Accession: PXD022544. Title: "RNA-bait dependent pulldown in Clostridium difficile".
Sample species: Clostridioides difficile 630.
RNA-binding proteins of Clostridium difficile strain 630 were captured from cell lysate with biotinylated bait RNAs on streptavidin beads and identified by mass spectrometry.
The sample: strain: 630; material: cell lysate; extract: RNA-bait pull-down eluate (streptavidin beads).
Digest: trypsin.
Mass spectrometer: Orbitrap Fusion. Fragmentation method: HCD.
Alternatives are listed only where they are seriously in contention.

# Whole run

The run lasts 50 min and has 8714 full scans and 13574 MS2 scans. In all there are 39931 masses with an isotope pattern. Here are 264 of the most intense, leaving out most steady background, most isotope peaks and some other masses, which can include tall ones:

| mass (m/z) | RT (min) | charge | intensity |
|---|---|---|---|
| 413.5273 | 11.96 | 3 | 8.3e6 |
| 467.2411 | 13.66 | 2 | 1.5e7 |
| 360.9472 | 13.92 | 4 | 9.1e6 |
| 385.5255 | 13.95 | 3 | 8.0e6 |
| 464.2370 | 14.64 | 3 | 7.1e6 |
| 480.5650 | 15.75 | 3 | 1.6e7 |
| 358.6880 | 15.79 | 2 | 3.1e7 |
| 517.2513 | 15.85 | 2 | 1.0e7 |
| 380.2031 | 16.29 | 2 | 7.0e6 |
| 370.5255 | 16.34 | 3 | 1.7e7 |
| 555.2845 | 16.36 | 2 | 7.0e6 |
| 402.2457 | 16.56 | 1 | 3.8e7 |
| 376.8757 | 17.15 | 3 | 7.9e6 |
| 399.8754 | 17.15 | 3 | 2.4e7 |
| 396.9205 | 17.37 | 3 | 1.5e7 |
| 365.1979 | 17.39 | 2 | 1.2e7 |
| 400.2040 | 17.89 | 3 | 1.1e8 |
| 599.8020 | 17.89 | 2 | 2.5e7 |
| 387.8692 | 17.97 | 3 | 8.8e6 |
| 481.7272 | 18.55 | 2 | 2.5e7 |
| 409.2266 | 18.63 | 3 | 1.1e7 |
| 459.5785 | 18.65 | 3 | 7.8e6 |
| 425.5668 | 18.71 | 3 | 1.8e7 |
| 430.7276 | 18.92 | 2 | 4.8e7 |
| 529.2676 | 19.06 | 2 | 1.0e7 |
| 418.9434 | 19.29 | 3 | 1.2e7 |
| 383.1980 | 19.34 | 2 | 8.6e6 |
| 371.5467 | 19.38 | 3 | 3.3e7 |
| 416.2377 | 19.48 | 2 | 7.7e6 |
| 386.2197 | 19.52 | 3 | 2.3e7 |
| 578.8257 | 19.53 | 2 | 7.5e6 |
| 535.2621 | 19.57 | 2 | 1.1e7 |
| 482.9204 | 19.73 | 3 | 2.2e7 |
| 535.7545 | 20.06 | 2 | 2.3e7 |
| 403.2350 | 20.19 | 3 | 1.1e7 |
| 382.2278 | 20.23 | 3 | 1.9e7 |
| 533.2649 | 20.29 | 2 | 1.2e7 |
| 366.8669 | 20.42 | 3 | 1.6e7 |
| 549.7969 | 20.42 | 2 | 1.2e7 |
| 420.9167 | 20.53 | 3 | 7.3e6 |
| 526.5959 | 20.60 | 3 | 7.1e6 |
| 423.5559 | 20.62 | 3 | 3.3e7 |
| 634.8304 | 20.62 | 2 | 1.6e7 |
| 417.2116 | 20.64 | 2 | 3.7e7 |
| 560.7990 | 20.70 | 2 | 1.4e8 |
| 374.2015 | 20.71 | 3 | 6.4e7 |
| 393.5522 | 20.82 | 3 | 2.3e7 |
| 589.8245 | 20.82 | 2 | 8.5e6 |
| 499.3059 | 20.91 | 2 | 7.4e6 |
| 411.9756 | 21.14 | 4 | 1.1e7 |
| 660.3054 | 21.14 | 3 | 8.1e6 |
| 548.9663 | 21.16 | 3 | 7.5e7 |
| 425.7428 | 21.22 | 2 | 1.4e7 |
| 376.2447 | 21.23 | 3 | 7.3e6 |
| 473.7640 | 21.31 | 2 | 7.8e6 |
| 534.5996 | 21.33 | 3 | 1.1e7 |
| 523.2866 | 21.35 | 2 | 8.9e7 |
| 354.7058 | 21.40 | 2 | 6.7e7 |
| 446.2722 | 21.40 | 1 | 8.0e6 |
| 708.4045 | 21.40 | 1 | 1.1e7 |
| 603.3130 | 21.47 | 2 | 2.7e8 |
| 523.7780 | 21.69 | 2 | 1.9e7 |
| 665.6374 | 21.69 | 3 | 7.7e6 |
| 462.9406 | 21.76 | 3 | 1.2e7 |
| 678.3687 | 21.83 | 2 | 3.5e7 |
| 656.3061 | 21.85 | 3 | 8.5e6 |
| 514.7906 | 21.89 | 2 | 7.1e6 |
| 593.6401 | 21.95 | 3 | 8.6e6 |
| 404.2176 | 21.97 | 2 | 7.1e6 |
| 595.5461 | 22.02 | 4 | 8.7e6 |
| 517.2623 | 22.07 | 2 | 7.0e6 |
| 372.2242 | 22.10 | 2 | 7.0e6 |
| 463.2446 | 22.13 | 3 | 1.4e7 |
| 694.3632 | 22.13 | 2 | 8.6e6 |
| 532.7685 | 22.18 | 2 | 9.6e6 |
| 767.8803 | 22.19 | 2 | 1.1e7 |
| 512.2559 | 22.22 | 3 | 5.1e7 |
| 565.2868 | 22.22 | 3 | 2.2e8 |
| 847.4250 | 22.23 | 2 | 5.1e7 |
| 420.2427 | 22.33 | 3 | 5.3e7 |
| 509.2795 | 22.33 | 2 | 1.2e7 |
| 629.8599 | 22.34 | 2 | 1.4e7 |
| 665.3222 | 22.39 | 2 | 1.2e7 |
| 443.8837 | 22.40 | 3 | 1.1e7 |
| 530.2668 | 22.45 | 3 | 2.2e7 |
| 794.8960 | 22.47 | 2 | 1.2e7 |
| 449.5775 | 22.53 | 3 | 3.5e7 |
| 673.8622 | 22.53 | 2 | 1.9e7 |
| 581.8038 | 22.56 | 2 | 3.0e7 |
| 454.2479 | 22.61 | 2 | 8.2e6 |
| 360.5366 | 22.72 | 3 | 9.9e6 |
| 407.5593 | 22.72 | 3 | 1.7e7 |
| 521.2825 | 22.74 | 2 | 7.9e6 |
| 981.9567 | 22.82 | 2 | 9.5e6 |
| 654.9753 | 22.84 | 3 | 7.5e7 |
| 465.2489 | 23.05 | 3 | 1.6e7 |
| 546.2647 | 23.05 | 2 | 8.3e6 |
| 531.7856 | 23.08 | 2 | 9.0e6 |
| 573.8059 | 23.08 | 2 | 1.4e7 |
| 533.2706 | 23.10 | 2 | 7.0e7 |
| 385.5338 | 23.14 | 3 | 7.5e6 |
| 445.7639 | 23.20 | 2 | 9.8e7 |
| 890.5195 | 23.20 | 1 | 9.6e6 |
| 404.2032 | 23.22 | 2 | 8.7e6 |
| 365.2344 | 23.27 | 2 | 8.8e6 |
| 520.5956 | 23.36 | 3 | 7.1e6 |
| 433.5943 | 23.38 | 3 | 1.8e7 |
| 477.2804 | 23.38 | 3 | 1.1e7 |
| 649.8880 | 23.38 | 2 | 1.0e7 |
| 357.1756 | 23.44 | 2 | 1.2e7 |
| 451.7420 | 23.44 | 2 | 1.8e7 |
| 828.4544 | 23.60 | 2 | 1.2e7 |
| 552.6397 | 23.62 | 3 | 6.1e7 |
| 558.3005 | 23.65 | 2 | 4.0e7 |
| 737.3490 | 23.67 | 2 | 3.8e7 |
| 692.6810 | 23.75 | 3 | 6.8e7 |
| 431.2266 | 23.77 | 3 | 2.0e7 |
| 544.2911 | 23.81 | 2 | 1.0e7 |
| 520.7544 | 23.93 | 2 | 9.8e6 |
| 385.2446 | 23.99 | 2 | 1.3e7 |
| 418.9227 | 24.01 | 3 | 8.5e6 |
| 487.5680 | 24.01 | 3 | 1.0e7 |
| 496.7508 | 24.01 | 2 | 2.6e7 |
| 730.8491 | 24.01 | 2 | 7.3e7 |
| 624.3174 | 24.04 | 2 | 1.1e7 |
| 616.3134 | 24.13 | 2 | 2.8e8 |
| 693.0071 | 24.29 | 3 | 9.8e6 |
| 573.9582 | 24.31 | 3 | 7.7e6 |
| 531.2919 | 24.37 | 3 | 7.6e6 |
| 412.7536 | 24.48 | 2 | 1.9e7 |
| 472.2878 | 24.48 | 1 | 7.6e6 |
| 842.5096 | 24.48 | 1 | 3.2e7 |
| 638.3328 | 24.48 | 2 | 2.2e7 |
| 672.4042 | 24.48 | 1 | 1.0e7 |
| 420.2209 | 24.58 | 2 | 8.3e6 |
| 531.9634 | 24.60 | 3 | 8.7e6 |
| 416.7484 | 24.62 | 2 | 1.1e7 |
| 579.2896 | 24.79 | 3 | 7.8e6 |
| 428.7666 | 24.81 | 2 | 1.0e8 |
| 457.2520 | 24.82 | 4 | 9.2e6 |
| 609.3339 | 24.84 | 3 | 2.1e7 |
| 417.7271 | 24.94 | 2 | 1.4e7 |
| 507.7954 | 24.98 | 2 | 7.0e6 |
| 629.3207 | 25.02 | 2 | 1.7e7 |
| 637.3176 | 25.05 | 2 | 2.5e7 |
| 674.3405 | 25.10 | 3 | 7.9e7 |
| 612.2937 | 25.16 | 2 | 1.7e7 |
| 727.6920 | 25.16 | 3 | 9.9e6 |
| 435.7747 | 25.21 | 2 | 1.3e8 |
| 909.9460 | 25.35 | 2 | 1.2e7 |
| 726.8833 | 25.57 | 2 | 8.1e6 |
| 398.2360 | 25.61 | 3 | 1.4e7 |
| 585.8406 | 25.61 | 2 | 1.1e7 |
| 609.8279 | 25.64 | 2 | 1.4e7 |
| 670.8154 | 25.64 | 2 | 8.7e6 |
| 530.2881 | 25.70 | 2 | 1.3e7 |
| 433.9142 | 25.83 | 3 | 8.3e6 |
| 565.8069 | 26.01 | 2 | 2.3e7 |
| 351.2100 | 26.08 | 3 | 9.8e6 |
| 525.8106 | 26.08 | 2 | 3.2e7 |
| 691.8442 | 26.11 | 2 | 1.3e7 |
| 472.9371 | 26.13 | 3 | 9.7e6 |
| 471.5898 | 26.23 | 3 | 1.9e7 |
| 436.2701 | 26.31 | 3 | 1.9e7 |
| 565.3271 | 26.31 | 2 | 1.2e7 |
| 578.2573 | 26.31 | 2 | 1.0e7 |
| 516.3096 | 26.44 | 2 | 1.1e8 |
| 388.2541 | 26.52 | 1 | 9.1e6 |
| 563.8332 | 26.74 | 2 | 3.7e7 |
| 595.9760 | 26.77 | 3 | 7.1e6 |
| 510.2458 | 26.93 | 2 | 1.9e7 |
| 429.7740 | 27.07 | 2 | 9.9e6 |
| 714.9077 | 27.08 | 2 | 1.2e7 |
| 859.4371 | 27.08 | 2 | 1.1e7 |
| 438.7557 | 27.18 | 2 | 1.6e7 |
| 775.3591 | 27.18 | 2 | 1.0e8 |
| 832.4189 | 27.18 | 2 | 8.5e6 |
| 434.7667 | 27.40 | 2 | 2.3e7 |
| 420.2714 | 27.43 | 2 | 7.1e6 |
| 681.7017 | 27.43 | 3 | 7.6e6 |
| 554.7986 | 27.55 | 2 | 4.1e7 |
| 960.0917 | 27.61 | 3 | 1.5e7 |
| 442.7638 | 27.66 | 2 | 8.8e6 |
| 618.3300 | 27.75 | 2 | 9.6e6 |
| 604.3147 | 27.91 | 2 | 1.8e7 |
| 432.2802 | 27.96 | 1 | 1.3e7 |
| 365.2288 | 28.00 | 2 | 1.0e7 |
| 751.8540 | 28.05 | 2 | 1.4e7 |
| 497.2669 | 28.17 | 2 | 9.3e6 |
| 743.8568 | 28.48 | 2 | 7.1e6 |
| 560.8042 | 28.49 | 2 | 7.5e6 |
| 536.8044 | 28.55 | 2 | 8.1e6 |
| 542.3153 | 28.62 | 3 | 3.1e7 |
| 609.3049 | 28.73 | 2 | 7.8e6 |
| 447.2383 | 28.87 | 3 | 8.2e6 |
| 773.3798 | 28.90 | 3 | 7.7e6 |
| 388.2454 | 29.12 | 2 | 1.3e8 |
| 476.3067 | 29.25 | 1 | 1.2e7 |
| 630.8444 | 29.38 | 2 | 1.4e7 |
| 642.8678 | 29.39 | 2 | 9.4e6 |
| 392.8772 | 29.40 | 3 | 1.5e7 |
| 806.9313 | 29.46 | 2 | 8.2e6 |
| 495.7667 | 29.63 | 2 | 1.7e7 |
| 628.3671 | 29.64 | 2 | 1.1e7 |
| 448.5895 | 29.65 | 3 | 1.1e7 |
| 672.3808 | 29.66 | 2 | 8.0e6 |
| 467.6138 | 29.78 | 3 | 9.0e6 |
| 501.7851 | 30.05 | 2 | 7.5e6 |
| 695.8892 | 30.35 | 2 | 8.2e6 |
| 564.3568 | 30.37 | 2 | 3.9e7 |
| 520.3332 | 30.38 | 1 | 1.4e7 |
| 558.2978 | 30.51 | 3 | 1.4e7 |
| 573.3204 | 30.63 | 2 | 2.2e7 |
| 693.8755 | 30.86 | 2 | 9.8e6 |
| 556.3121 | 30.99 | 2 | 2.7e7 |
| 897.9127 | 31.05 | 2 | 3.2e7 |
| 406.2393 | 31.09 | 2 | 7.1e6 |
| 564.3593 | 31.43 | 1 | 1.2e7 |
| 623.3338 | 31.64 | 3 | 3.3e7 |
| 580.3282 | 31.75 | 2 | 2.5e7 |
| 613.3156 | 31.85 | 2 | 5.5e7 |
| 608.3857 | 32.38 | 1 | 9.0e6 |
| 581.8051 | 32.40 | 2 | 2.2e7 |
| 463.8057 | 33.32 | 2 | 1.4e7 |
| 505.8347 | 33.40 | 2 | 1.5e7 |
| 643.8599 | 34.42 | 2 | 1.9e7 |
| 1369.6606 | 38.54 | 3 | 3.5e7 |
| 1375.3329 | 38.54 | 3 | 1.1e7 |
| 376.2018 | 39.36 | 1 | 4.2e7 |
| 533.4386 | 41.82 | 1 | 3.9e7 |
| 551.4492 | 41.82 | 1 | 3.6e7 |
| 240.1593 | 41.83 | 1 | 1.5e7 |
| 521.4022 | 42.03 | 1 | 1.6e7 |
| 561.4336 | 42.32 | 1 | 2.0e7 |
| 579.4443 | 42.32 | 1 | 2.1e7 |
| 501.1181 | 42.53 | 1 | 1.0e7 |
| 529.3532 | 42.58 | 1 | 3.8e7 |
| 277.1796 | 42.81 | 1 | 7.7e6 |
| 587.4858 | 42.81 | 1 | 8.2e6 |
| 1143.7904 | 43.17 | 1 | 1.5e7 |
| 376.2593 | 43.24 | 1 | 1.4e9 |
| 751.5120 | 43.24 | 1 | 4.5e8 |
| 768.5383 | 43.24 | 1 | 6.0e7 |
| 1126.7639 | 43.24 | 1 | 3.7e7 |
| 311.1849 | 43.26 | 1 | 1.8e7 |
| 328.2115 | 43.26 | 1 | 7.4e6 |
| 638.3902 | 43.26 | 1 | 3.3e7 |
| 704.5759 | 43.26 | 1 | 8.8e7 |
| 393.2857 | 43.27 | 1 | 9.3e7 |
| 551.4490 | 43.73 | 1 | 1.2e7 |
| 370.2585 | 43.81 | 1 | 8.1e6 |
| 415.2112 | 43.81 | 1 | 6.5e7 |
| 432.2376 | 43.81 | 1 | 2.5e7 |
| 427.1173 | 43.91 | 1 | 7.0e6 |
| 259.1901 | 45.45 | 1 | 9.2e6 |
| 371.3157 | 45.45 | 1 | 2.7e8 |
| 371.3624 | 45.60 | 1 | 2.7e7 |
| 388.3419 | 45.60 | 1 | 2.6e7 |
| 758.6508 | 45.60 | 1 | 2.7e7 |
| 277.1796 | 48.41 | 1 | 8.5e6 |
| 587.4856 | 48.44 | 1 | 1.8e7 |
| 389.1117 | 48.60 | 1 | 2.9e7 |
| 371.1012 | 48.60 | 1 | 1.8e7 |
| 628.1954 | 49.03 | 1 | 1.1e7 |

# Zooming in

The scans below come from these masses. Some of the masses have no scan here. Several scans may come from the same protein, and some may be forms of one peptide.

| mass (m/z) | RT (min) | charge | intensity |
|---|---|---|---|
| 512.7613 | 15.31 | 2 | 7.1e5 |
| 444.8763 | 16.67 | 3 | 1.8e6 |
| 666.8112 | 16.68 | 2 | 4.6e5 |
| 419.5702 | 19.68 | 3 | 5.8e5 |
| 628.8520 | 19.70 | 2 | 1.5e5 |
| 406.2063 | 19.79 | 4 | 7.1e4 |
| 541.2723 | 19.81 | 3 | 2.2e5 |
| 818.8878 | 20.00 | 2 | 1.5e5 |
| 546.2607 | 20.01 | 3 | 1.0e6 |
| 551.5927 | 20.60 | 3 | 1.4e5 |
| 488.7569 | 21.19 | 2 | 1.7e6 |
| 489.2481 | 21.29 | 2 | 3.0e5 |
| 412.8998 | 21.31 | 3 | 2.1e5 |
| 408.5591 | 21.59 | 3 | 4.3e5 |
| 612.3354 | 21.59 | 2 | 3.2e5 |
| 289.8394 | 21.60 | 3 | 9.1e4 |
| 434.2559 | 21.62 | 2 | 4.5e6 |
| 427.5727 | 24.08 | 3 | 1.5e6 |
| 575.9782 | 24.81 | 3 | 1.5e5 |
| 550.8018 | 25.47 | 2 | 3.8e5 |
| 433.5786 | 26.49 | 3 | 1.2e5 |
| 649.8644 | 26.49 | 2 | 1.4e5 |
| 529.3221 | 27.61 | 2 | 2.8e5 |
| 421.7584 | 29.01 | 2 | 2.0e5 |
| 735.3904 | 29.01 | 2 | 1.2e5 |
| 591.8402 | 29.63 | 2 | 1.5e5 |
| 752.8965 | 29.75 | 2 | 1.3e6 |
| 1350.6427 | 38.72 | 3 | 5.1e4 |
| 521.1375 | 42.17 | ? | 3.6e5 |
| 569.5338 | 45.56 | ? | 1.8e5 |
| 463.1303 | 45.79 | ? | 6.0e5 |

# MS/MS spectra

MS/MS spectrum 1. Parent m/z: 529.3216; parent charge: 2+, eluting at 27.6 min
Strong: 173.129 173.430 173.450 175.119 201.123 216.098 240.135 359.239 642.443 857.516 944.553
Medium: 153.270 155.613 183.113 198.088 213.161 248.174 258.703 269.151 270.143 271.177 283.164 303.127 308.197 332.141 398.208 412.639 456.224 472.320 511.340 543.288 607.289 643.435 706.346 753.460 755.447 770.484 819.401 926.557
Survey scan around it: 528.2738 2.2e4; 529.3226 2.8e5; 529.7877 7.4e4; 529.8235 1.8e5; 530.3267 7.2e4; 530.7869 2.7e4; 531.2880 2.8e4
Leading candidate: ISSQIGIAIR
Estimated confidence: secure
Peak annotations:
y1: 175.119
y3: 359.239
y4: 472.320
y7: 770.484
y8: 857.516
y9: 944.553
b2: 201.123
y2-NH3: 271.177
y7-NH3: 753.460
b2-H2O: 183.113
b3-H2O: 270.143
b4-H2O: 398.208
a2: 173.129
internal SQ-H2O: 198.088
internal SQ: 216.098
internal SSQ: 303.127

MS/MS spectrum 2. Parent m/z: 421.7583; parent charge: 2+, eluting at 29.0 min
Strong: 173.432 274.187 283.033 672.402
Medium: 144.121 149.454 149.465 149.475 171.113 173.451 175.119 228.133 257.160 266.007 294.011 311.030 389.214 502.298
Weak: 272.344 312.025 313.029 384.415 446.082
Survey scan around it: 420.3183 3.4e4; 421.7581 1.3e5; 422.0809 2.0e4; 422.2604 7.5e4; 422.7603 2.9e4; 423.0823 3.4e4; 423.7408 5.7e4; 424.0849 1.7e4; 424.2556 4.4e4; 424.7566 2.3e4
Leading candidate: GIGIIDVR
Estimated confidence: secure
Peak annotations:
y1: 175.119
y2: 274.187
y3: 389.214
y4: 502.298
y6: 672.402
b2: 171.113
b3: 228.133
y2-NH3: 257.160

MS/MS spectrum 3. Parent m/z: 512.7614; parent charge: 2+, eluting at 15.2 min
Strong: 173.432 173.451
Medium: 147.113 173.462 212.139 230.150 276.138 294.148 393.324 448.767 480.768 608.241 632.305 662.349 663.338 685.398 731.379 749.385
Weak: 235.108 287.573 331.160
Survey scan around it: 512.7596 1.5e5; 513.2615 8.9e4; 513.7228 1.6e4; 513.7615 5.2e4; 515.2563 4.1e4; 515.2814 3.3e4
Leading candidate: M(+15.99)KENIVM(+15.99)K
Estimated confidence: secure
Peak annotations:
y1: 147.113
y2: 294.148
y6: 749.385
b2: 276.138
b5: 632.305
b6: 731.379
y2-CH4SO: 230.150
b2-CH4SO: 212.139

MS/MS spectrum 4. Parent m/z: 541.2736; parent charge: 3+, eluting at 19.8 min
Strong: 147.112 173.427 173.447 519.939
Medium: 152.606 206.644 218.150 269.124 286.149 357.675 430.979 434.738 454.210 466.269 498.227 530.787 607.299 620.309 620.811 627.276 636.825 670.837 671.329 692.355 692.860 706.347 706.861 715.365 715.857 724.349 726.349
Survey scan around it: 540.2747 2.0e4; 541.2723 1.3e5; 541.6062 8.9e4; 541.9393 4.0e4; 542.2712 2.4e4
Leading candidate: ERPDEIRPYTM(+15.99)AK
Estimated confidence: secure
Peak annotations:
y1: 147.112
y2: 218.150
y6: 726.349
y10 2+: 620.309
b2: 286.149
b4: 498.227
b5: 627.276
b2-NH3: 269.124
b10-NH3 2+: 620.811
precursor-CH4SO 3+: 519.939

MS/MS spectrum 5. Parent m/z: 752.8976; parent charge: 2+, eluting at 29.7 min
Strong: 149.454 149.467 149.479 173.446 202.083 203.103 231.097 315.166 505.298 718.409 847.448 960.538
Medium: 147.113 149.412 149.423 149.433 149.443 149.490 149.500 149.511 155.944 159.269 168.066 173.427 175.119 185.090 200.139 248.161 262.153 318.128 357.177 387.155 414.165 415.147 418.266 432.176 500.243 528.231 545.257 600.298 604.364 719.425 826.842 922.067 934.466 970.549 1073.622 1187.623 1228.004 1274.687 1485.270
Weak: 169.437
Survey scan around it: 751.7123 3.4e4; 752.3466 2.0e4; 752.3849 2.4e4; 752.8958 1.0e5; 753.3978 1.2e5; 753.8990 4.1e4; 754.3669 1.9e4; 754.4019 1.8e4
Leading candidate: TESNIIENVSGLTK
Estimated confidence: secure
Peak annotations:
y1: 147.113
y2: 248.161
y4: 418.266
y5: 505.298
y6: 604.364
y7: 718.409
y8: 847.448
y9: 960.538
y10: 1073.622
y12: 1274.687
b2: 231.097
b3: 318.128
b4: 432.176
b5: 545.257
b4-H2O: 414.165
b4-NH3: 415.147
b5-NH3: 528.231
a2: 203.103
internal SN: 202.083
internal SNI: 315.166
internal IEN: 357.177

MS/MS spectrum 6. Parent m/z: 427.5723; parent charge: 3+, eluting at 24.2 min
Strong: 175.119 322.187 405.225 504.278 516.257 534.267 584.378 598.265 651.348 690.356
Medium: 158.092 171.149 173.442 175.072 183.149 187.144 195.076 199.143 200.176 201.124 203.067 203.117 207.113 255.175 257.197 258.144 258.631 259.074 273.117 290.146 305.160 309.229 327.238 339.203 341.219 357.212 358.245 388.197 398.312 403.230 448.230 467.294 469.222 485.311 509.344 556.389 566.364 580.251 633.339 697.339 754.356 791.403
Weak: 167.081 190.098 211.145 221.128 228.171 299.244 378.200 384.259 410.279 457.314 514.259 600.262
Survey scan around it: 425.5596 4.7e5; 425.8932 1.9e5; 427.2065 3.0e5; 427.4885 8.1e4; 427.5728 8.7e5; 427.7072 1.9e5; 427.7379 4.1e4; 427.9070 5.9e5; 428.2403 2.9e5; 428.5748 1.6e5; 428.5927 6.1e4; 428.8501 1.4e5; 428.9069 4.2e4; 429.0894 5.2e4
Leading candidate: KVVVTGVEM(+15.99)FR
Estimated confidence: secure
Peak annotations:
y1: 175.119
y2: 322.187
y3: 469.222
y4: 598.265
y5: 697.339
y6: 754.356
b2: 228.171
b3: 327.238
b6: 584.378
y1-NH3: 158.092
y2-NH3: 305.160
y3-CH4SO: 405.225
y4-CH4SO: 534.267
y4-H2O: 580.251
y5-CH4SO: 633.339
y6-CH4SO: 690.356
y7-CH4SO: 791.403
b2-NH3: 211.145
b3-H2O: 309.229
b5-H2O: 509.344
b5-H2O 2+: 255.175
b6-H2O: 566.364
a2: 200.176
a3: 299.244
internal VTG: 258.144
internal VVTG: 357.212

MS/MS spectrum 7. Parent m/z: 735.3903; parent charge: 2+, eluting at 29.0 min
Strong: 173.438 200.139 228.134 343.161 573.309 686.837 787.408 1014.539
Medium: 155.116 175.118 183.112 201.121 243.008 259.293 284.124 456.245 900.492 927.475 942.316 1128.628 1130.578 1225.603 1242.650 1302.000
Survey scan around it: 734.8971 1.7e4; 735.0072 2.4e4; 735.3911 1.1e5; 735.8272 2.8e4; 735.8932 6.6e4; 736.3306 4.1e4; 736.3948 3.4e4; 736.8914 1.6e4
Leading candidate: NIDINLVDAQQAR
Estimated confidence: secure
Peak annotations:
y1: 175.118
y5: 573.309
y7: 787.408
y8: 900.492
y9: 1014.539
y11: 1242.650
b2: 228.134
b3: 343.161
b4: 456.245
y11-NH3: 1225.603
a2: 200.139

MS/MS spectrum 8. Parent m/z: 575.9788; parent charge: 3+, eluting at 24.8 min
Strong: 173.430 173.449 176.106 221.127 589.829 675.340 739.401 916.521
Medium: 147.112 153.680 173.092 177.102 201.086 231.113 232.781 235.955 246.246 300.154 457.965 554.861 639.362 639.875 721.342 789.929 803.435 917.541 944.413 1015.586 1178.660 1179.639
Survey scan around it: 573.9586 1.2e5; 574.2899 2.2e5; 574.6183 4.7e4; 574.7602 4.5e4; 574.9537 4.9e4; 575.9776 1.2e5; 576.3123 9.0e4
Leading candidate: FTAEVYVLKKEEGGR
Estimated confidence: secure
Peak annotations:
y6: 675.340
y7: 803.435
y8: 916.521
y9: 1015.586
y10: 1178.660
y10 2+: 589.829
y11 2+: 639.362
y13 2+: 739.401
y14 2+: 789.929
b2-H2O: 231.113
a2: 221.127
internal AEV: 300.154

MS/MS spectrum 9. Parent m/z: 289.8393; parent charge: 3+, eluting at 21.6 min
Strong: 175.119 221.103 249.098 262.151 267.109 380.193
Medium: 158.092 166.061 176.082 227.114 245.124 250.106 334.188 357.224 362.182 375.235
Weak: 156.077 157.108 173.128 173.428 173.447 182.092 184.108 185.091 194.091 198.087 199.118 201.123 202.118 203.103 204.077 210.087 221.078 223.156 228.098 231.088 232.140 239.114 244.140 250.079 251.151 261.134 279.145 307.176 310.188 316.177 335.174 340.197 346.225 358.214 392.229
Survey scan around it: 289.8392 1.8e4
Leading candidate: EHILLSR
Estimated confidence: secure
Peak annotations:
y1: 175.119
y2: 262.151
y3: 375.235
b2: 267.109
b3: 380.193
y1-H2O: 157.108
y1-NH3: 158.092
y2-H2O: 244.140
y2-NH3: 245.124
y3-H2O: 357.224
b2-H2O: 249.098
b3-H2O: 362.182
a2: 239.114
internal LS-CO: 173.128
internal LS: 201.123
internal HI-CO: 223.156
internal HI: 251.151

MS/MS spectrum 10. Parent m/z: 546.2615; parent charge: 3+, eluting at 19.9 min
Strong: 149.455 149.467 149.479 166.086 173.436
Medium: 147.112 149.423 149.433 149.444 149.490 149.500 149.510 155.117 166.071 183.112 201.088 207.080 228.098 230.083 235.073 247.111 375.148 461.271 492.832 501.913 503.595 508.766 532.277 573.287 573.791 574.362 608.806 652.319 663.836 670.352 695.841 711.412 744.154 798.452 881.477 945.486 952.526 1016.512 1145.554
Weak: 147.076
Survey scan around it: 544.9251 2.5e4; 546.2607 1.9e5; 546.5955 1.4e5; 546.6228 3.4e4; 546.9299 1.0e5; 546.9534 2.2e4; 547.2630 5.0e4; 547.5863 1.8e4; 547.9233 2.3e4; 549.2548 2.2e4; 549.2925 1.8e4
Leading candidate: VM(+15.99)SSAEAM(+15.99)SHLSNIK
Estimated confidence: secure
Peak annotations:
y1: 147.112
y4: 461.271
y5: 574.362
y6: 711.412
y7: 798.452
y8: 945.486
y9: 1016.512
y9 2+: 508.766
y10: 1145.554
y10 2+: 573.287
y11 2+: 608.806
y12 2+: 652.319
y13 2+: 695.841
b2: 247.111
y9-CH4SO: 952.526
y13-CH4SO 2+: 663.836
b2-CH4SO: 183.112
y10 2+ M+1: 573.791

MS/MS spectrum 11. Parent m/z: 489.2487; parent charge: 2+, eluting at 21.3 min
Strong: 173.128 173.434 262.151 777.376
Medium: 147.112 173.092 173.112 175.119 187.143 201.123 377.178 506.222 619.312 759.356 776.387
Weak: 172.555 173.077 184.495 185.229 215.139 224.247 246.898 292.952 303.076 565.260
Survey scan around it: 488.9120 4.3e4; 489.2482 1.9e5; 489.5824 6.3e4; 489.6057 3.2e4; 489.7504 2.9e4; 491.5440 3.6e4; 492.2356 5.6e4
Leading candidate: SIGTLEN(+0.98)SR
Estimated confidence: secure
Peak annotations:
y1: 175.119
y2: 262.151
y3: 377.178
y4: 506.222
y5: 619.312
y7: 777.376
b2: 201.123
y7-H2O: 759.356
a2: 173.128
internal TL-CO: 187.143
internal TL: 215.139

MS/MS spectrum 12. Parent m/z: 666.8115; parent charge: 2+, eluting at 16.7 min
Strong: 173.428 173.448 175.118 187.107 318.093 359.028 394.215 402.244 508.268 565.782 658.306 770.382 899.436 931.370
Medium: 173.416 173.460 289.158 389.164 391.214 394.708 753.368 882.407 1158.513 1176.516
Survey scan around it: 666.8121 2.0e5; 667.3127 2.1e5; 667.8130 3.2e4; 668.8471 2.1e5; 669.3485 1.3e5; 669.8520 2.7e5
Leading candidate: SDDVENRDINR
Estimated confidence: secure
Peak annotations:
y1: 175.118
y2: 289.158
y3: 402.244
y6 2+: 394.215
y8 2+: 508.268
y9 2+: 565.782
b3: 318.093
b8: 931.370
b10: 1158.513
y6-NH3: 770.382
y7-NH3: 899.436
precursor-NH3 2+: 658.306

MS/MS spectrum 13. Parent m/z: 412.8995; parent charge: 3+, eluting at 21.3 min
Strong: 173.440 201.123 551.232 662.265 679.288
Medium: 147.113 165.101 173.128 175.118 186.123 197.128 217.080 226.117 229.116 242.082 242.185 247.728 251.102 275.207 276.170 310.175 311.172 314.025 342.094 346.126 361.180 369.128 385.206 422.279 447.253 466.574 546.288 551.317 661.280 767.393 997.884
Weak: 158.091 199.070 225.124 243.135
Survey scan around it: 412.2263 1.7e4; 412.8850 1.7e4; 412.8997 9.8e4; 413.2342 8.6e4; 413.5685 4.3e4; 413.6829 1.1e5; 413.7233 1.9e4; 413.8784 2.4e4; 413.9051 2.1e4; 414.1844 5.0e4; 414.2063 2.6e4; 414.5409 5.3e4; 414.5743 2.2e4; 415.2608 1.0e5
Leading candidate: LKDISEEFKK
Estimated confidence: probable
Peak annotations:
y1: 147.113
y2: 275.207
y3: 422.279
y4: 551.317
y6: 767.393
b2: 242.185

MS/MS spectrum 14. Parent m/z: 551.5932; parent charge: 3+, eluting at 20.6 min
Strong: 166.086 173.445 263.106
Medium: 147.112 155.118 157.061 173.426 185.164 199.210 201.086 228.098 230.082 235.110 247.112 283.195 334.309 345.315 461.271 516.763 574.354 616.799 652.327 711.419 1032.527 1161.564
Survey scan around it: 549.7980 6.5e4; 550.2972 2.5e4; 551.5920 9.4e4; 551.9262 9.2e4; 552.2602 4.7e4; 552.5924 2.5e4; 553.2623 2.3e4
Leading candidate: VM(+15.99)SSSEAM(+15.99)SHLSNIK
Estimated confidence: probable
Peak annotations:
y1: 147.112
y4: 461.271
y5: 574.354
y6: 711.419
y11 2+: 616.799
b2: 247.112

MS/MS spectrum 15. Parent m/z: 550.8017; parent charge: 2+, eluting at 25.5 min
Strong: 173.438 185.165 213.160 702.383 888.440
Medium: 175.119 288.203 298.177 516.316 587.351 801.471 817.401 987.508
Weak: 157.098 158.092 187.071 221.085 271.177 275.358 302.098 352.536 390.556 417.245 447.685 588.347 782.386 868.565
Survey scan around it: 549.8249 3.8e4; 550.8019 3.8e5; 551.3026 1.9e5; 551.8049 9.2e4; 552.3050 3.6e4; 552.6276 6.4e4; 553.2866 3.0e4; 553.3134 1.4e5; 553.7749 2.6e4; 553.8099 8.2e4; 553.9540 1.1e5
Leading candidate: LVADDAVEIR
Estimated confidence: secure
Peak annotations:
y1: 175.119
y2: 288.203
y3: 417.245
y4: 516.316
y5: 587.351
y6: 702.383
y7: 817.401
y8: 888.440
y9: 987.508
b2: 213.160
y1-NH3: 158.092
y2-NH3: 271.177
a2: 185.165
internal AD: 187.071
internal ADD: 302.098

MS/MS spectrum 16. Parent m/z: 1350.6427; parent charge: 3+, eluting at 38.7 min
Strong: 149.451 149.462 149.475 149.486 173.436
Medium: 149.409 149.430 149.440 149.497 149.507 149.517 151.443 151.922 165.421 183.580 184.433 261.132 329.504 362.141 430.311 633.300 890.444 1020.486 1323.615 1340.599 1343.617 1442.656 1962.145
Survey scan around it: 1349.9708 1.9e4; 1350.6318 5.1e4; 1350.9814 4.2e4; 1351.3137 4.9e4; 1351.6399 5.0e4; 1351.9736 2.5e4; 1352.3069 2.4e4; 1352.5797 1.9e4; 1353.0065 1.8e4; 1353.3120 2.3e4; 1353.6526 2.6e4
Leading candidate: none found

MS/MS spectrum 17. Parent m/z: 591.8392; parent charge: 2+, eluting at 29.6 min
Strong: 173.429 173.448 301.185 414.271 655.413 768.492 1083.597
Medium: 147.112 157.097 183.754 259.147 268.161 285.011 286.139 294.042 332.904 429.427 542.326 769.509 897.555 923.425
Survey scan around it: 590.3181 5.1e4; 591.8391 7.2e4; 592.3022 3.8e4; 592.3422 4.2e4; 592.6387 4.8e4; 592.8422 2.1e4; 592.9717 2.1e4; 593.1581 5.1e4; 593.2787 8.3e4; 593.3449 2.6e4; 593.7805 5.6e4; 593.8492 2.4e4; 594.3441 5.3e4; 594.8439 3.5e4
Leading candidate: VGEEILQLGPK
Estimated confidence: secure
Peak annotations:
y1: 147.112
y3: 301.185
y4: 414.271
y5: 542.326
y6: 655.413
y7: 768.492
y8: 897.555
y10: 1083.597
b2: 157.097
b3: 286.139

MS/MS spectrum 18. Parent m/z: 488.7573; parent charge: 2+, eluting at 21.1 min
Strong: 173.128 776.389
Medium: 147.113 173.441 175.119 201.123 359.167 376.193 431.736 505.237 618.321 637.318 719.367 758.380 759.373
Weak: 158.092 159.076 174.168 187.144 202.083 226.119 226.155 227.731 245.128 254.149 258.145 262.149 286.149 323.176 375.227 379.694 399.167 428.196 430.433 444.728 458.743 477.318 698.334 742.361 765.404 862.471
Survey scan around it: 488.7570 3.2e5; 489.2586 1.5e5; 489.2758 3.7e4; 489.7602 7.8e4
Against scan 11, the neutral mass is about 0.98 Da lighter. The peaks in common include scan 11's b2, y1 and y2. Moved by the same mass: that scan's y3 to 376.193, y4 to 505.237, y5 to 618.321, y7 to 776.389.
Leading candidate: SIGTLENSR
Estimated confidence: secure
Peak annotations:
y1: 175.119
y2: 262.149
y3: 376.193
y4: 505.237
y5: 618.321
y6: 719.367
y7: 776.389
b2: 201.123
b3: 258.145
y1-NH3: 158.092
y3-NH3: 359.167
y7-H2O: 758.380
y7-H2O 2+: 379.694
b7-NH3: 698.334
a2: 173.128
internal GT: 159.076
internal NS: 202.083

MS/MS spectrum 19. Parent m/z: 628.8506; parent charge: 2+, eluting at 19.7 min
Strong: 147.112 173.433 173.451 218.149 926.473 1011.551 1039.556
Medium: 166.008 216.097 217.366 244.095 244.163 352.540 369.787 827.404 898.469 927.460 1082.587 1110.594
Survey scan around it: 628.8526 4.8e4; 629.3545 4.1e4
Leading candidate: NEIERGQVLAK
Estimated confidence: secure
Peak annotations:
y1: 147.112
y2: 218.149
b2: 244.095
b7: 827.404
b8: 926.473
b9: 1039.556
b10: 1110.594
a2: 216.097

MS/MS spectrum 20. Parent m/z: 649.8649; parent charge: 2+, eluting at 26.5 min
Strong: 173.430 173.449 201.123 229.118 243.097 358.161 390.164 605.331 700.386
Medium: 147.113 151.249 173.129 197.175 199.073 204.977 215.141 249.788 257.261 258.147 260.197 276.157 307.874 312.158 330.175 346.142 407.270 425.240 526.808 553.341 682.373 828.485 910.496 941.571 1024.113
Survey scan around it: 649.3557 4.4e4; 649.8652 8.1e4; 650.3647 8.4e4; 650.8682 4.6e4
Leading candidate: DLEIKPDVIEK
Estimated confidence: secure
Peak annotations:
y1: 147.113
y2: 276.157
y6: 700.386
y7: 828.485
y8: 941.571
b2: 229.118
b3: 358.161
b8: 910.496
y2-H2O: 258.147
y6-H2O: 682.373
y9-H2O 2+: 526.808
a2: 201.123
internal PDV: 312.158
internal PDVI: 425.240

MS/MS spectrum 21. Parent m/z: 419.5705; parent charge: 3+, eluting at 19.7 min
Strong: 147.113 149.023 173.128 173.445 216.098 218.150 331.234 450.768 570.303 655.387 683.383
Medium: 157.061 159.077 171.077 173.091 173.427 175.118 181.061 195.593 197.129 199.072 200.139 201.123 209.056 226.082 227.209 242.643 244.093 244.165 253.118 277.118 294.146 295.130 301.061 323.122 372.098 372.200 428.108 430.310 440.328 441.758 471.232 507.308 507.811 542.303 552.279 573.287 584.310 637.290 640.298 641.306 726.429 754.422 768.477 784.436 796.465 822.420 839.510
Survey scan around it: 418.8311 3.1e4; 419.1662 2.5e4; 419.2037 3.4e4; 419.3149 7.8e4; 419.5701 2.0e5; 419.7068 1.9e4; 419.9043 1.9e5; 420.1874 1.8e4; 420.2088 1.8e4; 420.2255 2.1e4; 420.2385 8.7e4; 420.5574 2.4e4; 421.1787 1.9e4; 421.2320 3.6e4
The same neutral mass as scan 19, in a different charge state and at about the same time. Shared peaks include that scan's b2, y1 and y2.
Leading candidate: NEIERGQVLAK
Estimated confidence: secure
Peak annotations:
y1: 147.113
y2: 218.150
y3: 331.234
y8 2+: 450.768
y9 2+: 507.308
b2: 244.093
y2-H2O: 200.139
y2-NH3: 201.123
y8-H2O 2+: 441.758
b2-H2O: 226.082
a2: 216.098
internal ERGQ: 471.232

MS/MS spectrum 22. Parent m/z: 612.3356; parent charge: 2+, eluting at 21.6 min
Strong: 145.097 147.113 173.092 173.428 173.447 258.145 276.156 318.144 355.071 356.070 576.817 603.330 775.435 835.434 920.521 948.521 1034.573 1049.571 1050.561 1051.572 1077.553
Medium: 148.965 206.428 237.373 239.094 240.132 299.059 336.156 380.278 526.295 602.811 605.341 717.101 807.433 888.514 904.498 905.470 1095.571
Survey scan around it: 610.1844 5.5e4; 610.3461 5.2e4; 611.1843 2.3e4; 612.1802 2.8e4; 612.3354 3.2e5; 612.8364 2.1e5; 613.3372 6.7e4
Leading candidate: ATYIRETLEK
Estimated confidence: secure
Peak annotations:
y1: 147.113
y2: 276.156
y6: 775.435
y7: 888.514
y8: 1051.572
y8 2+: 526.295
y9 2+: 576.817
b2: 173.092
b3: 336.156
b5: 605.341
b7: 835.434
b8: 948.521
b9: 1077.553
y2-H2O: 258.145
b3-H2O: 318.144
a2: 145.097
a7: 807.433
a8: 920.521
precursor-H2O 2+: 603.330

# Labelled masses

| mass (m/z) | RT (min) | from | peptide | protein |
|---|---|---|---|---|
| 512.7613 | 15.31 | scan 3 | M(+15.99)KENIVM(+15.99)K | mcsB |
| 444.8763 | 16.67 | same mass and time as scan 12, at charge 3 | SDDVENRDINR | mcsB |
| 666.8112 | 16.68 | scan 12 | SDDVENRDINR | mcsB |
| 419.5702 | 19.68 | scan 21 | NEIERGQVLAK | tuf1 |
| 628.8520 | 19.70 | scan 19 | NEIERGQVLAK | tuf1 |
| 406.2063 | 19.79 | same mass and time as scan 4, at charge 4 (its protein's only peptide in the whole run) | ERPDEIRPYTM(+15.99)AK | Amino acid permease (Q182U7) (rests on one peptide) |
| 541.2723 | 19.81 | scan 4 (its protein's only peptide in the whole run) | ERPDEIRPYTM(+15.99)AK | Amino acid permease (Q182U7) (rests on one peptide) |
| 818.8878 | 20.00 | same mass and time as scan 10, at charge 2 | VM(+15.99)SSAEAM(+15.99)SHLSNIK | mcsB |
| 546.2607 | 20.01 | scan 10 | VM(+15.99)SSAEAM(+15.99)SHLSNIK | mcsB |
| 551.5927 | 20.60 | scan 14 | VM(+15.99)SSSEAM(+15.99)SHLSNIK | a variant or close relative of mcsB |
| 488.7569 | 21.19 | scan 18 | SIGTLENSR | mcsB |
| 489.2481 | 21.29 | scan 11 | SIGTLEN(+0.98)SR | mcsB |
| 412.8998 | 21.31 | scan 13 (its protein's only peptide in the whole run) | LKDISEEFKK | Transcriptional regulator, GntR family (Q181G5) (rests on one peptide) |
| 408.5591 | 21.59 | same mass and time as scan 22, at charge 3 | ATYIRETLEK | mcsB |
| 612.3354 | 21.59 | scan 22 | ATYIRETLEK | mcsB |
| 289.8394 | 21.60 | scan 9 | EHILLSR | tuf1 |
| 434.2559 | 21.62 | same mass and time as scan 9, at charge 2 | EHILLSR | tuf1 |
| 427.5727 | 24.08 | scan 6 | KVVVTGVEM(+15.99)FR | tuf1 |
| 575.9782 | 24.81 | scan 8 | FTAEVYVLKKEEGGR | tuf1 |
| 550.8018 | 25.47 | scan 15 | LVADDAVEIR | scoC |
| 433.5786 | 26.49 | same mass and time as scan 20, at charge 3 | DLEIKPDVIEK | scoC |
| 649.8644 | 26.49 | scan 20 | DLEIKPDVIEK | scoC |
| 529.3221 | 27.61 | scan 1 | ISSQIGIAIR | mcsB |
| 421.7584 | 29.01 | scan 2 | GIGIIDVR | scoC |
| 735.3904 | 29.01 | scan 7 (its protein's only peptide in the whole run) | NIDINLVDAQQAR | topA (rests on one peptide) |
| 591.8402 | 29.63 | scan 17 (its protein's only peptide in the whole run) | VGEEILQLGPK | thiD (rests on one peptide) |
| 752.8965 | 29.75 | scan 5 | TESNIIENVSGLTK | mcsB |
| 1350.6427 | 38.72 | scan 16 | unlabelled | - |
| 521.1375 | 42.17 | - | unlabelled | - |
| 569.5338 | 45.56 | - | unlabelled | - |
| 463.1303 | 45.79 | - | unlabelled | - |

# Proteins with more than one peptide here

- Scans 1, 3, 5, 10, 11, 12, 14, 18 and 22: 8 peptides of Protein-arginine kinase (mcsB, Q18CB0) or of its close relatives.
- Scans 2, 15 and 20: 3 peptides of HPr kinase/phosphorylase (scoC, Q180Q7). These scans cover residues 94-104, 176-185 and 208-215 of its 309 residues.
- Scans 6, 8, 9, 19 and 21: 4 peptides of Elongation factor Tu (tuf1, Q18CE4). These scans cover residues 119-125, 256-266, 288-298 and 308-322 of its 397 residues.